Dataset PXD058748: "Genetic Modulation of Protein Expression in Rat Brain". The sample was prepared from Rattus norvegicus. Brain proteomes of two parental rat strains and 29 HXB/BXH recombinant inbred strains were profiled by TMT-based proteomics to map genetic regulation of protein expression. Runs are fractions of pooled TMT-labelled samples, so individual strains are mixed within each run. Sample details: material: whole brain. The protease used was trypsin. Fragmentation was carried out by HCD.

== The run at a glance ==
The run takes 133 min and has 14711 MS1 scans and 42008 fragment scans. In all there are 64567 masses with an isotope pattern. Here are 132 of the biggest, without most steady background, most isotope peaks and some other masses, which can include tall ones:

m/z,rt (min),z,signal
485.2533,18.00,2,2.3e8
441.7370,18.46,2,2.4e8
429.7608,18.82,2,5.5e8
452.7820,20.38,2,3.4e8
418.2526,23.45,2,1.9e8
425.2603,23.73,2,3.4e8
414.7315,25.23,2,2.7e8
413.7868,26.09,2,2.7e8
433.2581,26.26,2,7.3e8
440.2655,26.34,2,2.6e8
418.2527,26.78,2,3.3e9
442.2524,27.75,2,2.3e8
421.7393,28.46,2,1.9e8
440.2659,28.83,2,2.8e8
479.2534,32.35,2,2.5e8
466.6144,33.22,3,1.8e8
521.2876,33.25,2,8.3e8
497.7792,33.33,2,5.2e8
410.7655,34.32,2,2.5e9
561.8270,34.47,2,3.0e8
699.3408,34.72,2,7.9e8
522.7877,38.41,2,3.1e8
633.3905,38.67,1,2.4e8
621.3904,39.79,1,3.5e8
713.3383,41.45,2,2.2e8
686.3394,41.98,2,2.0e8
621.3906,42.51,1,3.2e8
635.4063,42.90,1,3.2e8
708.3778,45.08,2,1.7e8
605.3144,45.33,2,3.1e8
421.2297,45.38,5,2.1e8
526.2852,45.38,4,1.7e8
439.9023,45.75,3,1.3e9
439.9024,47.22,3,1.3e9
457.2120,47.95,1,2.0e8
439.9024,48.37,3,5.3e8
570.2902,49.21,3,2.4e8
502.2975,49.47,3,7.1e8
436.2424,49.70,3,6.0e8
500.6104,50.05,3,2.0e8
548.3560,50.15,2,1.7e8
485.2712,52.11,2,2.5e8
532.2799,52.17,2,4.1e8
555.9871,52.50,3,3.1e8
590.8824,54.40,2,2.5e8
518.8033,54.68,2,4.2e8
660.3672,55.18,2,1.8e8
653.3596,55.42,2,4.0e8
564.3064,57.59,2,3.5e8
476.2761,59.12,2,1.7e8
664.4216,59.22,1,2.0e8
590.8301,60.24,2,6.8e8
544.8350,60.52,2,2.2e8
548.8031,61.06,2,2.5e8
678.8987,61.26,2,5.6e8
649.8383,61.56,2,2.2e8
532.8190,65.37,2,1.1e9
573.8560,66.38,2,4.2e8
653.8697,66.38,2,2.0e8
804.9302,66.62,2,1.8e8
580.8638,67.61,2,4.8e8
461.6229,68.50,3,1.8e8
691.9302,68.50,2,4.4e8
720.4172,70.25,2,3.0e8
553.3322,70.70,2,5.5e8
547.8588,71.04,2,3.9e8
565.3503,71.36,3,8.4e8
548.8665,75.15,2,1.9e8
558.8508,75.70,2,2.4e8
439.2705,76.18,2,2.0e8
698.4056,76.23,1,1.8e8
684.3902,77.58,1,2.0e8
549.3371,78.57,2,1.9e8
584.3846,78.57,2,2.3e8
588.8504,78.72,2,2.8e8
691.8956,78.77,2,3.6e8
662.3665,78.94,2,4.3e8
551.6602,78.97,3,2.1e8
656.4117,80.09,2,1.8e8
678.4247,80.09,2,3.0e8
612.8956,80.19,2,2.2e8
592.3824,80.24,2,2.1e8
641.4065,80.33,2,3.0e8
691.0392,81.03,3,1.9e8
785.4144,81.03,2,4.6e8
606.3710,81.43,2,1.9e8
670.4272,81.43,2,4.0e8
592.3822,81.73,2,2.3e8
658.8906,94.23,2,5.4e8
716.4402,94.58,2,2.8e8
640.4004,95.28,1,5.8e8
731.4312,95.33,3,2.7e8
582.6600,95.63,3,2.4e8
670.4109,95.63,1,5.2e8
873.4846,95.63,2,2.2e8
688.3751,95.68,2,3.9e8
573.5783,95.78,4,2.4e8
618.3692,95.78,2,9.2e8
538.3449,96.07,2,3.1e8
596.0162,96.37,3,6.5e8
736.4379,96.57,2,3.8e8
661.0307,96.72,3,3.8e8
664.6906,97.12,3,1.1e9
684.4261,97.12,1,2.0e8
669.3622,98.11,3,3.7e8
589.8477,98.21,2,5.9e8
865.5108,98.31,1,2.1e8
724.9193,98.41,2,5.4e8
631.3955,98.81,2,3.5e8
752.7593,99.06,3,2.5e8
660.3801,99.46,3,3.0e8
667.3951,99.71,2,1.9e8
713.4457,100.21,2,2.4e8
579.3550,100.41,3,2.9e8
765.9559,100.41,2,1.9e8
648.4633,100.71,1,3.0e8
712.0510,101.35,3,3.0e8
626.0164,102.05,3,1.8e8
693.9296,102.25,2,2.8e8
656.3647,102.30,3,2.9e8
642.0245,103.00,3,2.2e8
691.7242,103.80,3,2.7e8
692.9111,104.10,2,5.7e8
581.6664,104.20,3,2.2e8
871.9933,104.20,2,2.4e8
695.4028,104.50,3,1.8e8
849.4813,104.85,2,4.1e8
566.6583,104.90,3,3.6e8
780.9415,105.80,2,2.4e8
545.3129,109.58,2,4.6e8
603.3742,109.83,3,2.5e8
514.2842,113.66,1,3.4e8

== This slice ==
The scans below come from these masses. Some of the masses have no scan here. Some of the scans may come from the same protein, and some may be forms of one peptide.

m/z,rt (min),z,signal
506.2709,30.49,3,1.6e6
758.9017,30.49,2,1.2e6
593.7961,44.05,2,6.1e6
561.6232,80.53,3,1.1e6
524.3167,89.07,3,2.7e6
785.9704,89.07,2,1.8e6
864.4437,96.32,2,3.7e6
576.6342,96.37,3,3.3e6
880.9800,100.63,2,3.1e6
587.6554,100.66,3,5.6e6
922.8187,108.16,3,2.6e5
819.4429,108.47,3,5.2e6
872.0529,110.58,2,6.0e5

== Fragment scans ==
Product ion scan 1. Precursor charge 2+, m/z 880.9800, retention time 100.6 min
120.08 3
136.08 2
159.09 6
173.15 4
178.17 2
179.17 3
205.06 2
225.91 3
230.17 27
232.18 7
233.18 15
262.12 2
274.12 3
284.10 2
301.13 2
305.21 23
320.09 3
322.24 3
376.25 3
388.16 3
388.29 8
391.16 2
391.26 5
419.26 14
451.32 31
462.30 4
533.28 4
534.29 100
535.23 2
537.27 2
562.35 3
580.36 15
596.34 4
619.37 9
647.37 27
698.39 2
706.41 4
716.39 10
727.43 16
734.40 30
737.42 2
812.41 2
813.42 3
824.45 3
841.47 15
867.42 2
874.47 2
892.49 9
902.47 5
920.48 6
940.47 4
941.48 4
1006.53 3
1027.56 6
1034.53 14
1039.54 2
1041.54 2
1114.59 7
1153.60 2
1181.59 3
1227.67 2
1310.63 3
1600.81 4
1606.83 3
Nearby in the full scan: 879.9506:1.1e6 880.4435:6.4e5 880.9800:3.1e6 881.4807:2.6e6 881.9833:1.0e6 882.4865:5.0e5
Identified fragments:
m/z 120.08: Imm-F
m/z 159.09: Imm-W
m/z 262.12: internal NF
m/z 274.12: internal SW
m/z 301.13: internal WN
m/z 305.21: whole tag
m/z 388.16: internal SWN
m/z 391.16: internal NFE
m/z 391.26: a1+
m/z 419.26: b1+
m/z 451.32: y1+
m/z 534.29: b2+
m/z 535.23: internal SWNF
m/z 562.35: y2-H2O+
m/z 580.36: y2+
m/z 619.37: a3+
m/z 647.37: b3+
m/z 706.41: a4+
m/z 716.39: b4-H2O+
m/z 727.43: y3+
m/z 734.40: b4+
m/z 824.45: y4-NH3+
m/z 841.47: y4+
m/z 892.49: a5+
m/z 902.47: b5-H2O+
m/z 920.48: b5+
m/z 1006.53: a6+
m/z 1027.56: y5+
m/z 1034.53: b6+
m/z 1114.59: y6+
m/z 1153.60: a7+
m/z 1181.59: b7+
m/z 1227.67: y7+
m/z 1310.63: b8+
Likeliest peptide: [+304.2071]-NDISWNFEK[+304.2071]
Assignment confidence: very high

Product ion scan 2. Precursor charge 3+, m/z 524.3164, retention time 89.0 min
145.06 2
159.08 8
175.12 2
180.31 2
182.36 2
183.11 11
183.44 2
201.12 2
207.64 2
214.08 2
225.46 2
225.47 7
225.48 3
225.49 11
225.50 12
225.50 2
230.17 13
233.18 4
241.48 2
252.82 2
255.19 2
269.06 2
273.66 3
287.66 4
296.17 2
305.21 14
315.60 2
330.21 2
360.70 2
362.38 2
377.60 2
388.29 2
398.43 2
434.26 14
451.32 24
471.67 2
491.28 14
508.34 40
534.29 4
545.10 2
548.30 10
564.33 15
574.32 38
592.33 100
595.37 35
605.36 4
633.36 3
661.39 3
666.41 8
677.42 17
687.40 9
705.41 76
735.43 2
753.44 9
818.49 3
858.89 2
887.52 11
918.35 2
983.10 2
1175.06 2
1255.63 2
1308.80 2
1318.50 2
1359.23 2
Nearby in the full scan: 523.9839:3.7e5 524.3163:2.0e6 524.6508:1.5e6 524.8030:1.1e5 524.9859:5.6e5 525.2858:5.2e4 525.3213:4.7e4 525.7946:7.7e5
Identified fragments:
m/z 145.06: internal SG
m/z 159.08: internal GT
m/z 183.11: internal LS-H2O
m/z 201.12: internal LS
m/z 305.21: whole tag
m/z 434.26: b1+
m/z 451.32: y1+
m/z 491.28: b2+
m/z 508.34: y2+
m/z 564.33: a3+
m/z 574.32: b3-H2O+
m/z 592.33: b3+
m/z 595.37: y3+
m/z 666.41: y4+
m/z 677.42: a4+
m/z 687.40: b4-H2O+
m/z 705.41: b4+
m/z 735.43: y5-H2O+
m/z 753.44: y5+
m/z 818.49: b5+
m/z 887.52: b6-H2O+
Likeliest peptide: [+304.2071]-EGTLLSASGK[+304.2071]
Assignment confidence: very high

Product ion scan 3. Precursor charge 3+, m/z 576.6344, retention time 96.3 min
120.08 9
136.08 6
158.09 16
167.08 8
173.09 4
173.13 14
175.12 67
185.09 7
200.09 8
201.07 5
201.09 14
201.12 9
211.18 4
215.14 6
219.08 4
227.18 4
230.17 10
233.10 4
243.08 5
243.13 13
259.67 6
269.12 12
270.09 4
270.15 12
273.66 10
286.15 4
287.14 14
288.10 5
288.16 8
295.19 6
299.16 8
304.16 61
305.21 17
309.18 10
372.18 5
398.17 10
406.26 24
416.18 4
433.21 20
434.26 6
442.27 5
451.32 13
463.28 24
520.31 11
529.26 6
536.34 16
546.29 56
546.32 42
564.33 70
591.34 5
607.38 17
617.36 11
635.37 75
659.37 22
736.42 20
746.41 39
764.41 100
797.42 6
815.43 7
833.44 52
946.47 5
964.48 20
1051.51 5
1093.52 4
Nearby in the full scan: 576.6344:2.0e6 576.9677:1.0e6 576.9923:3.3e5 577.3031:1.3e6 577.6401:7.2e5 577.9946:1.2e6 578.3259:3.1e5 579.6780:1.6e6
Identified fragments:
m/z 158.09: y1-NH3+
m/z 173.09: internal TA
m/z 173.13: internal SI-CO
m/z 175.12: y1+
m/z 201.07: internal MS-H2O
m/z 201.09: internal AE
m/z 201.12: internal SI
m/z 215.14: internal LE-CO
m/z 219.08: internal MS
m/z 227.18: internal IL
m/z 243.13: internal LE
m/z 270.15: internal SSI-H2O
m/z 286.15: y2-H2O+
m/z 287.14: y2-NH3+
m/z 288.16: internal SSI
m/z 304.16: y2+
m/z 305.21: whole tag
m/z 372.18: internal LEE
m/z 406.26: b1+
m/z 416.18: y3-NH3+
m/z 433.21: y3+
m/z 463.28: b2+
m/z 529.26: y4-NH3+
m/z 536.34: a3+
m/z 546.29: y4+
m/z 546.32: b3-H2O+
m/z 564.33: b3+
m/z 607.38: a4+
m/z 617.36: b4-H2O+
m/z 635.37: b4+
m/z 659.37: y5+
m/z 736.42: a5+
m/z 746.41: y6+
m/z 764.41: b5+
m/z 815.43: y7-H2O+
m/z 833.44: y7+
m/z 946.47: y8-H2O+
m/z 964.48: y8+
m/z 1051.51: b8-H2O+
m/z 1093.52: y9+
Likeliest peptide: [+304.2071]-TGTAEMSSILEER
Assignment confidence: very high

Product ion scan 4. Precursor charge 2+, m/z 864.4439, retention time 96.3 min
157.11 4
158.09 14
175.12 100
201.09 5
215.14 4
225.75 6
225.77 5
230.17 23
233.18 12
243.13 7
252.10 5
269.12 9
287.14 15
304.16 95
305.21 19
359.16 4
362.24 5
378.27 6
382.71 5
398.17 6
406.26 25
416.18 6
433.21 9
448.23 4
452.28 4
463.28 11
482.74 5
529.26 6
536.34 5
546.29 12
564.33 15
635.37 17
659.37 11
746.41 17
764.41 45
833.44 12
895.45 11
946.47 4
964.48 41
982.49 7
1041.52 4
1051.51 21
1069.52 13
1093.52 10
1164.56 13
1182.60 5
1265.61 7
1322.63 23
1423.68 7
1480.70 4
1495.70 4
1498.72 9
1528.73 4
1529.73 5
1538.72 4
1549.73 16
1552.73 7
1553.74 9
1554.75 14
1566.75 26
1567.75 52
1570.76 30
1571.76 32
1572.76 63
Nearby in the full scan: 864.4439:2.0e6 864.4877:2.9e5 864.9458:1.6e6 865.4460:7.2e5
Same neutral mass as scan 3, in a different charge state and at about the same time. Shared peaks include scan 3's y2+, y3+, y4+, y5+, y6+, y7+, y8+ and y9+.
Identified fragments:
m/z 157.11: y1-H2O+
m/z 158.09: y1-NH3+
m/z 175.12: y1+
m/z 201.09: internal AE
m/z 215.14: internal LE-CO
m/z 243.13: internal LE
m/z 287.14: y2-NH3+
m/z 304.16: y2+
m/z 305.21: whole tag
m/z 359.16: internal GTAE
m/z 378.27: a1+
m/z 406.26: b1+
m/z 416.18: y3-NH3+
m/z 433.21: y3+
m/z 463.28: b2+
m/z 482.74: y8++
m/z 529.26: y4-NH3+
m/z 536.34: a3+
m/z 546.29: y4+
m/z 564.33: b3+
m/z 635.37: b4+
m/z 659.37: y5+
m/z 746.41: y6+
m/z 764.41: b5+
m/z 833.44: y7+
m/z 895.45: b6+
m/z 946.47: y8-H2O+
m/z 964.48: y8+
m/z 982.49: b7+
m/z 1041.52: a8+
m/z 1051.51: b8-H2O+
m/z 1069.52: b8+
m/z 1093.52: y9+
m/z 1164.56: y10+
m/z 1182.60: b9+
m/z 1265.61: y11+
m/z 1322.63: y12+
Likeliest peptide: [+304.2071]-TGTAEMSSILEER
Assignment confidence: very high

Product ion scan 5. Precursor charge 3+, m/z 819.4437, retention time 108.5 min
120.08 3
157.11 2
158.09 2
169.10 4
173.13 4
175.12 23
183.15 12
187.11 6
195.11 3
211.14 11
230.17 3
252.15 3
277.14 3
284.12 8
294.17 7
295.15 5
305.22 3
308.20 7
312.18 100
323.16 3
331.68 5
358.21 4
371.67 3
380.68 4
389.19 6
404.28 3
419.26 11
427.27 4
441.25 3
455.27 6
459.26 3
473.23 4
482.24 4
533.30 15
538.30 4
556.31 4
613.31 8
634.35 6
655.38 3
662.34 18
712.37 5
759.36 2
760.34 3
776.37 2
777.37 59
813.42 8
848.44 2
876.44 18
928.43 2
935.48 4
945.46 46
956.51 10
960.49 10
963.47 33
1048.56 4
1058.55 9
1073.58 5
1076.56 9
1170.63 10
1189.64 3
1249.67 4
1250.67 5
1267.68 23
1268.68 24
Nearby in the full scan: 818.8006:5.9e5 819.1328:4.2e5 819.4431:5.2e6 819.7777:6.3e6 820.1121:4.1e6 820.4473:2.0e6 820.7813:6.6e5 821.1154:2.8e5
Identified fragments:
m/z 120.08: Imm-F
m/z 157.11: y1-H2O+
m/z 158.09: y1-NH3+
m/z 169.10: internal VS-H2O
m/z 175.12: y1+
m/z 183.15: internal IP-CO
m/z 187.11: internal VS
m/z 195.11: internal PP
m/z 211.14: internal IP
m/z 294.17: y2-H2O+
m/z 295.15: y2-NH3+
m/z 305.22: whole tag
m/z 308.20: internal IPP
m/z 312.18: y2+
m/z 358.21: internal PLF
m/z 419.26: b1+
m/z 455.27: internal PPLF
m/z 459.26: internal PLFT
m/z 533.30: b2+
m/z 556.31: internal PPLFT
m/z 613.31: y5+
m/z 634.35: y11++
m/z 655.38: internal PPLFTV
m/z 662.34: b3+
m/z 712.37: y6+
m/z 759.36: b4-H2O+
m/z 760.34: b4-NH3+
m/z 777.37: b4+
m/z 813.42: y7+
m/z 848.44: a5+
m/z 876.44: b5+
m/z 935.48: a6+
m/z 945.46: b6-H2O+
m/z 960.49: y8+
m/z 963.47: b6+
m/z 1048.56: a7+
m/z 1058.55: b7-H2O+
m/z 1073.58: y9+
m/z 1076.56: b7+
m/z 1170.63: y10+
m/z 1189.64: b8+
m/z 1249.67: y11-H2O+
m/z 1250.67: y11-H2O+ iso1
m/z 1267.68: y11+
m/z 1268.68: b9-H2O+
Likeliest peptide: [+304.2071]-NNEDVSIIPPLFTVSVDHR
Assignment confidence: very high

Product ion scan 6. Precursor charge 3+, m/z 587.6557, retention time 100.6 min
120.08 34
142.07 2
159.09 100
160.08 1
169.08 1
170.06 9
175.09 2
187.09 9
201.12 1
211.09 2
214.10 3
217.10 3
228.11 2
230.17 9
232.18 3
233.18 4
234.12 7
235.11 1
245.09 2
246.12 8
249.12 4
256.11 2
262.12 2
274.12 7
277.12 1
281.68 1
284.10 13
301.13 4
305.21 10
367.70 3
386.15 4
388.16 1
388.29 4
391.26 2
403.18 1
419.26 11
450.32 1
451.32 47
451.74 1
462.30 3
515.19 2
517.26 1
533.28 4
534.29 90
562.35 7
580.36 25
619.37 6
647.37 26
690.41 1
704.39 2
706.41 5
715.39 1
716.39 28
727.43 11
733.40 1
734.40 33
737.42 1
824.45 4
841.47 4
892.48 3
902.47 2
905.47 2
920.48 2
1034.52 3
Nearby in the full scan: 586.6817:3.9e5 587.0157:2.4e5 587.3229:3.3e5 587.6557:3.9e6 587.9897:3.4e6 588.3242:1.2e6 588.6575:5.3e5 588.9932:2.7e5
Same neutral mass as scan 1, at another charge and at about the same time. Shared peaks include that scan's b3+, b4+, b5+, b6+, y1+, y2+, y3+ and y4+.
Identified fragments:
m/z 120.08: Imm-F
m/z 159.09: Imm-W
m/z 201.12: internal IS
m/z 234.12: internal NF-CO
m/z 246.12: internal SW-CO
m/z 249.12: internal FE-CO
m/z 256.11: internal SW-H2O
m/z 262.12: internal NF
m/z 274.12: internal SW
m/z 277.12: internal FE
m/z 281.68: y2-H2O++
m/z 301.13: internal WN
m/z 305.21: whole tag
m/z 388.16: internal SWN
m/z 391.26: a1+
m/z 419.26: b1+
m/z 451.32: y1+
m/z 517.26: b2-NH3+
m/z 534.29: b2+
m/z 562.35: y2-H2O+
m/z 580.36: y2+
m/z 619.37: a3+
m/z 647.37: b3+
m/z 706.41: a4+
m/z 716.39: b4-H2O+
m/z 727.43: y3+
m/z 734.40: b4+
m/z 824.45: y4-NH3+
m/z 841.47: y4+
m/z 892.48: a5+
m/z 902.47: b5-H2O+
m/z 920.48: b5+
m/z 1034.52: b6+
Likeliest peptide: [+304.2071]-NDISWNFEK[+304.2071]
Assignment confidence: very high

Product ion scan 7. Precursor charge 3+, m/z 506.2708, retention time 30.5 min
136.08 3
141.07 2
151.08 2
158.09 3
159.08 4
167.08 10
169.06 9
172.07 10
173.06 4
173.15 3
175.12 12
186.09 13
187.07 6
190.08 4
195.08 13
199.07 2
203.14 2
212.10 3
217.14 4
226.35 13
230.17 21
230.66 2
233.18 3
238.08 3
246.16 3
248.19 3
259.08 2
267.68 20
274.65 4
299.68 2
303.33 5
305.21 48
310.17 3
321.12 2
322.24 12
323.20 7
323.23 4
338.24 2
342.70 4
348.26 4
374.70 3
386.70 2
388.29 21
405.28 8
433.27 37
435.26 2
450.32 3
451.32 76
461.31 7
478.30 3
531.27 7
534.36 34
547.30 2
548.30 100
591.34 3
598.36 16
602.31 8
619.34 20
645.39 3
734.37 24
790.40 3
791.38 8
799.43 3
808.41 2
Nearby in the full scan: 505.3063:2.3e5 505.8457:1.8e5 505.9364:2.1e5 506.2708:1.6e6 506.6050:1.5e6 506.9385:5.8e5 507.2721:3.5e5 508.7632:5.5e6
Identified fragments:
m/z 158.09: internal GQ-CO
m/z 159.08: internal DA-CO
m/z 173.06: internal DG
m/z 186.09: internal GQ
m/z 187.07: internal DA
m/z 267.68: y2-CH4SO++
m/z 299.68: y2++
m/z 305.21: whole tag
m/z 405.28: a1+
m/z 433.27: b1+
m/z 451.32: y1+
m/z 531.27: b2-NH3+
m/z 534.36: y2-CH4SO+
m/z 548.30: b2+
m/z 591.34: a3+
m/z 598.36: y2+
m/z 602.31: b3-NH3+
m/z 619.34: b3+
m/z 734.37: b4+
m/z 791.38: b5+
Likeliest peptide: [+304.2071]-QDADGQM[+15.9949]K[+304.2071]
Assignment confidence: very high

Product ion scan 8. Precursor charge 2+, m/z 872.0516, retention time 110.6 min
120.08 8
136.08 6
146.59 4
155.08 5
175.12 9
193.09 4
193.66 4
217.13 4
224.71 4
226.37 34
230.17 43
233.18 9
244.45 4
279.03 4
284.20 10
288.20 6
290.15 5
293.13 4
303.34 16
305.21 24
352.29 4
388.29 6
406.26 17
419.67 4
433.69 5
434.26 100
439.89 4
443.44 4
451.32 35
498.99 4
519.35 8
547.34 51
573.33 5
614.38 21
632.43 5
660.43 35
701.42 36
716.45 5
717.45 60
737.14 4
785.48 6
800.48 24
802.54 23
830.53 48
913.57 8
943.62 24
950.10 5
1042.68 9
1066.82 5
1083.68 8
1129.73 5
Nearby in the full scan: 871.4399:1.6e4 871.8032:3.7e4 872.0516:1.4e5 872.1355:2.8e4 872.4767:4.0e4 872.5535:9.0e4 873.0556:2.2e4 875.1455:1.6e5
Identified fragments:
m/z 136.08: Imm-Y
m/z 284.20: internal ILG
m/z 305.21: whole tag
m/z 406.26: a1+
m/z 434.26: b1+
m/z 451.32: y1+
m/z 519.35: a2+
m/z 547.34: b2+
m/z 614.38: y2+
m/z 632.43: a3+
m/z 660.43: b3+
m/z 701.42: y3+
m/z 717.45: b4+
m/z 800.48: y4+
m/z 802.54: a5+
m/z 830.53: b5+
m/z 913.57: y5+
m/z 943.62: b6+
m/z 1042.68: b7+
m/z 1083.68: y7+
m/z 1129.73: b8+
Likeliest peptide: [+304.2071]-EILGIIVSYK[+304.2071]
Assignment confidence: moderate
Other possibilities: [+304.2071]-ELLGILVSYK[+304.2071] - very low

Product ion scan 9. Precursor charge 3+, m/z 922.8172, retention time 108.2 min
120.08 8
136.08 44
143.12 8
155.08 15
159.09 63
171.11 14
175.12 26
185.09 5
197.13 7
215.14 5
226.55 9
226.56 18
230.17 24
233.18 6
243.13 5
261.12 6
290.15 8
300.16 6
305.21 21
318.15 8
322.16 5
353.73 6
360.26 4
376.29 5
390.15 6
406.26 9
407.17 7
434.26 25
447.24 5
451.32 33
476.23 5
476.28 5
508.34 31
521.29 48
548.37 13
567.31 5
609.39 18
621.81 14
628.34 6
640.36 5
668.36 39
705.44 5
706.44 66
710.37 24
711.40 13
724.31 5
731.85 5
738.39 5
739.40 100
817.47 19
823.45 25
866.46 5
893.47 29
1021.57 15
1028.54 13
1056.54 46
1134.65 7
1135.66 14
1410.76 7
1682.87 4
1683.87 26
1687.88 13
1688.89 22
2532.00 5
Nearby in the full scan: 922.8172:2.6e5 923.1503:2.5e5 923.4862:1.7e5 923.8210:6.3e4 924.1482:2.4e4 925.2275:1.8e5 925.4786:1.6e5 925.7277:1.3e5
Identified fragments:
m/z 120.08: Imm-F
m/z 136.08: Imm-Y
m/z 143.12: internal GI-CO
m/z 155.08: internal PG
m/z 159.09: Imm-W
m/z 171.11: internal GI
m/z 215.14: internal IE-CO
m/z 243.13: internal IE
m/z 300.16: internal GIE
m/z 305.21: whole tag
m/z 318.15: internal PGY
m/z 353.73: y4++
m/z 406.26: b1+
m/z 407.17: internal GYW
m/z 451.32: y1+
m/z 508.34: y2+
m/z 521.29: b2+
m/z 609.39: y3+
m/z 640.36: a3+
m/z 668.36: b3+
m/z 706.44: y4+
m/z 711.40: a4+
m/z 724.31: internal PGYWYG
m/z 739.40: b4+
m/z 817.47: y5-NH3+
m/z 893.47: b6+
m/z 1028.54: a7+
m/z 1056.54: b7+
Likeliest peptide: [+304.2071]-TDFAPGYWYGIELDQPTGK[+304.2071]
Assignment confidence: very high

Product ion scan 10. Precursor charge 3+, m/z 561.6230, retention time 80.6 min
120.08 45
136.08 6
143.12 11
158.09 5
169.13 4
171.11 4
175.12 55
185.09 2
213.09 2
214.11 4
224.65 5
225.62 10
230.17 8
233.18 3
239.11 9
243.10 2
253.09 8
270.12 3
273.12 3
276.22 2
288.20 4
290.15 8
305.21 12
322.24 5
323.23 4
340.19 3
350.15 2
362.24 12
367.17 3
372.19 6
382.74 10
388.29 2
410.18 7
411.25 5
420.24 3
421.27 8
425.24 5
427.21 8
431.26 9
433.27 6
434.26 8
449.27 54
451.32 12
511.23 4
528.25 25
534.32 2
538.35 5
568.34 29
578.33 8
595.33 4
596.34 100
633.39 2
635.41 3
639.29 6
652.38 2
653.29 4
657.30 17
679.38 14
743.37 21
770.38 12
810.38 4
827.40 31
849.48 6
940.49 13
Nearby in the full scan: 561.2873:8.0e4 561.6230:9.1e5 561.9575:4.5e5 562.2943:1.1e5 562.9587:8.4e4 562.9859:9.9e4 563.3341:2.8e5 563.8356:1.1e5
Identified fragments:
m/z 120.08: Imm-F
m/z 143.12: internal LG-CO
m/z 158.09: y1-NH3+
m/z 171.11: internal LG
m/z 175.12: y1+
m/z 214.11: y3++
m/z 239.11: internal TH
m/z 253.09: internal HD
m/z 273.12: y2-NH3+
m/z 290.15: y2+
m/z 305.21: whole tag
m/z 362.24: b1+
m/z 410.18: y3-NH3+
m/z 421.27: a2+
m/z 427.21: y3+
m/z 431.26: b2-H2O+
m/z 449.27: b2+
m/z 511.23: y4-NH3+
m/z 528.25: y4+
m/z 568.34: a3+
m/z 578.33: b3-H2O+
m/z 596.34: b3+
m/z 639.29: y5-H2O+
m/z 657.30: y5+
m/z 679.38: b4-CH4SO+
m/z 743.37: b4+
m/z 770.38: y6+
m/z 810.38: y7-NH3+
m/z 827.40: y7+
m/z 849.48: b6-CH4SO+
m/z 940.49: y8+
Likeliest peptide: [+304.2071]-GSFM[+15.9949]LGLETHDR
Assignment confidence: very high

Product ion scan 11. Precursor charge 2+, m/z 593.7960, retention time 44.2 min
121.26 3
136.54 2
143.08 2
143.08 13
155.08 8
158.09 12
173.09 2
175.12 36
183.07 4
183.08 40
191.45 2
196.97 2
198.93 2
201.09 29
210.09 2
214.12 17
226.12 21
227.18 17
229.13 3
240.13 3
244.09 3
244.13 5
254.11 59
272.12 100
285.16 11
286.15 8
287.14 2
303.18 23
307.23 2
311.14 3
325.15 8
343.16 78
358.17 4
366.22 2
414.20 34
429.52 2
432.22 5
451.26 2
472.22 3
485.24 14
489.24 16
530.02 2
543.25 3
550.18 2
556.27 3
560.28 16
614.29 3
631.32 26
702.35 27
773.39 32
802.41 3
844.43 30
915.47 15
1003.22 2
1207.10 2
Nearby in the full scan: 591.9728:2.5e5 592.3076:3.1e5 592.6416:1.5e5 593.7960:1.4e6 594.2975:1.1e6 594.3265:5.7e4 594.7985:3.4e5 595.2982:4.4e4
Identified fragments:
m/z 143.08: internal AA
m/z 158.09: y1-NH3+
m/z 173.09: a2+
m/z 175.12: y1+
m/z 183.08: b2-H2O+
m/z 201.09: b2+
m/z 214.12: internal AAA
m/z 229.13: y2-NH3+
m/z 244.09: internal GEG
m/z 244.13: a3+
m/z 254.11: b3-H2O+
m/z 272.12: b3+
m/z 285.16: internal AAAA
m/z 286.15: y3-NH3+
m/z 303.18: y3+
m/z 325.15: b4-H2O+
m/z 343.16: b4+
m/z 414.20: b5+
m/z 432.22: y4+
m/z 472.22: y5-NH3+
m/z 485.24: b6+
m/z 489.24: y5+
m/z 543.25: y6-NH3+
m/z 556.27: b7+
m/z 560.28: y6+
m/z 614.29: y7-NH3+
m/z 631.32: y7+
m/z 702.35: y8+
m/z 773.39: y9+
m/z 844.43: y10+
m/z 915.47: y11+
Likeliest peptide: [+42.0106]-GTAAAAAAAGEGAR
Assignment confidence: very high

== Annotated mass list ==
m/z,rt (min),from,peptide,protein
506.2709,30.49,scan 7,[+304.2071]-QDADGQM[+15.9949]K[+304.2071],Rock2
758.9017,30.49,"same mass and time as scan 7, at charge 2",[+304.2071]-QDADGQM[+15.9949]K[+304.2071],Rock2
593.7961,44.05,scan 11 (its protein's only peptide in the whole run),[+42.0106]-GTAAAAAAAGEGAR,Nipa1 (rests on one peptide)
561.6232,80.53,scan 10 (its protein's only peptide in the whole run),[+304.2071]-GSFM[+15.9949]LGLETHDR,Cops5 (rests on one peptide)
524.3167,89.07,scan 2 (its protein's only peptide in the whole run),[+304.2071]-EGTLLSASGK[+304.2071],Igsf9b (rests on one peptide)
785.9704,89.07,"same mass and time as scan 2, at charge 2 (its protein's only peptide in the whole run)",[+304.2071]-EGTLLSASGK[+304.2071],Igsf9b (rests on one peptide)
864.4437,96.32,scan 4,[+304.2071]-TGTAEMSSILEER,Atp5f1a
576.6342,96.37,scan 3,[+304.2071]-TGTAEMSSILEER,Atp5f1a
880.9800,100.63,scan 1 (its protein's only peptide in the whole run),[+304.2071]-NDISWNFEK[+304.2071],Gpx1 (rests on one peptide)
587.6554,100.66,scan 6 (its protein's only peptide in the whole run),[+304.2071]-NDISWNFEK[+304.2071],Gpx1 (rests on one peptide)
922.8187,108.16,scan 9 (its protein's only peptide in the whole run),[+304.2071]-TDFAPGYWYGIELDQPTGK[+304.2071],Clip3 (rests on one peptide)
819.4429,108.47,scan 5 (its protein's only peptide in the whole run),[+304.2071]-NNEDVSIIPPLFTVSVDHR,Ssr4 (rests on one peptide)
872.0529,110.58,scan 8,[+304.2071]-EILGIIVSYK[+304.2071] (I or L uncertain),Arrb1 (or a close relative)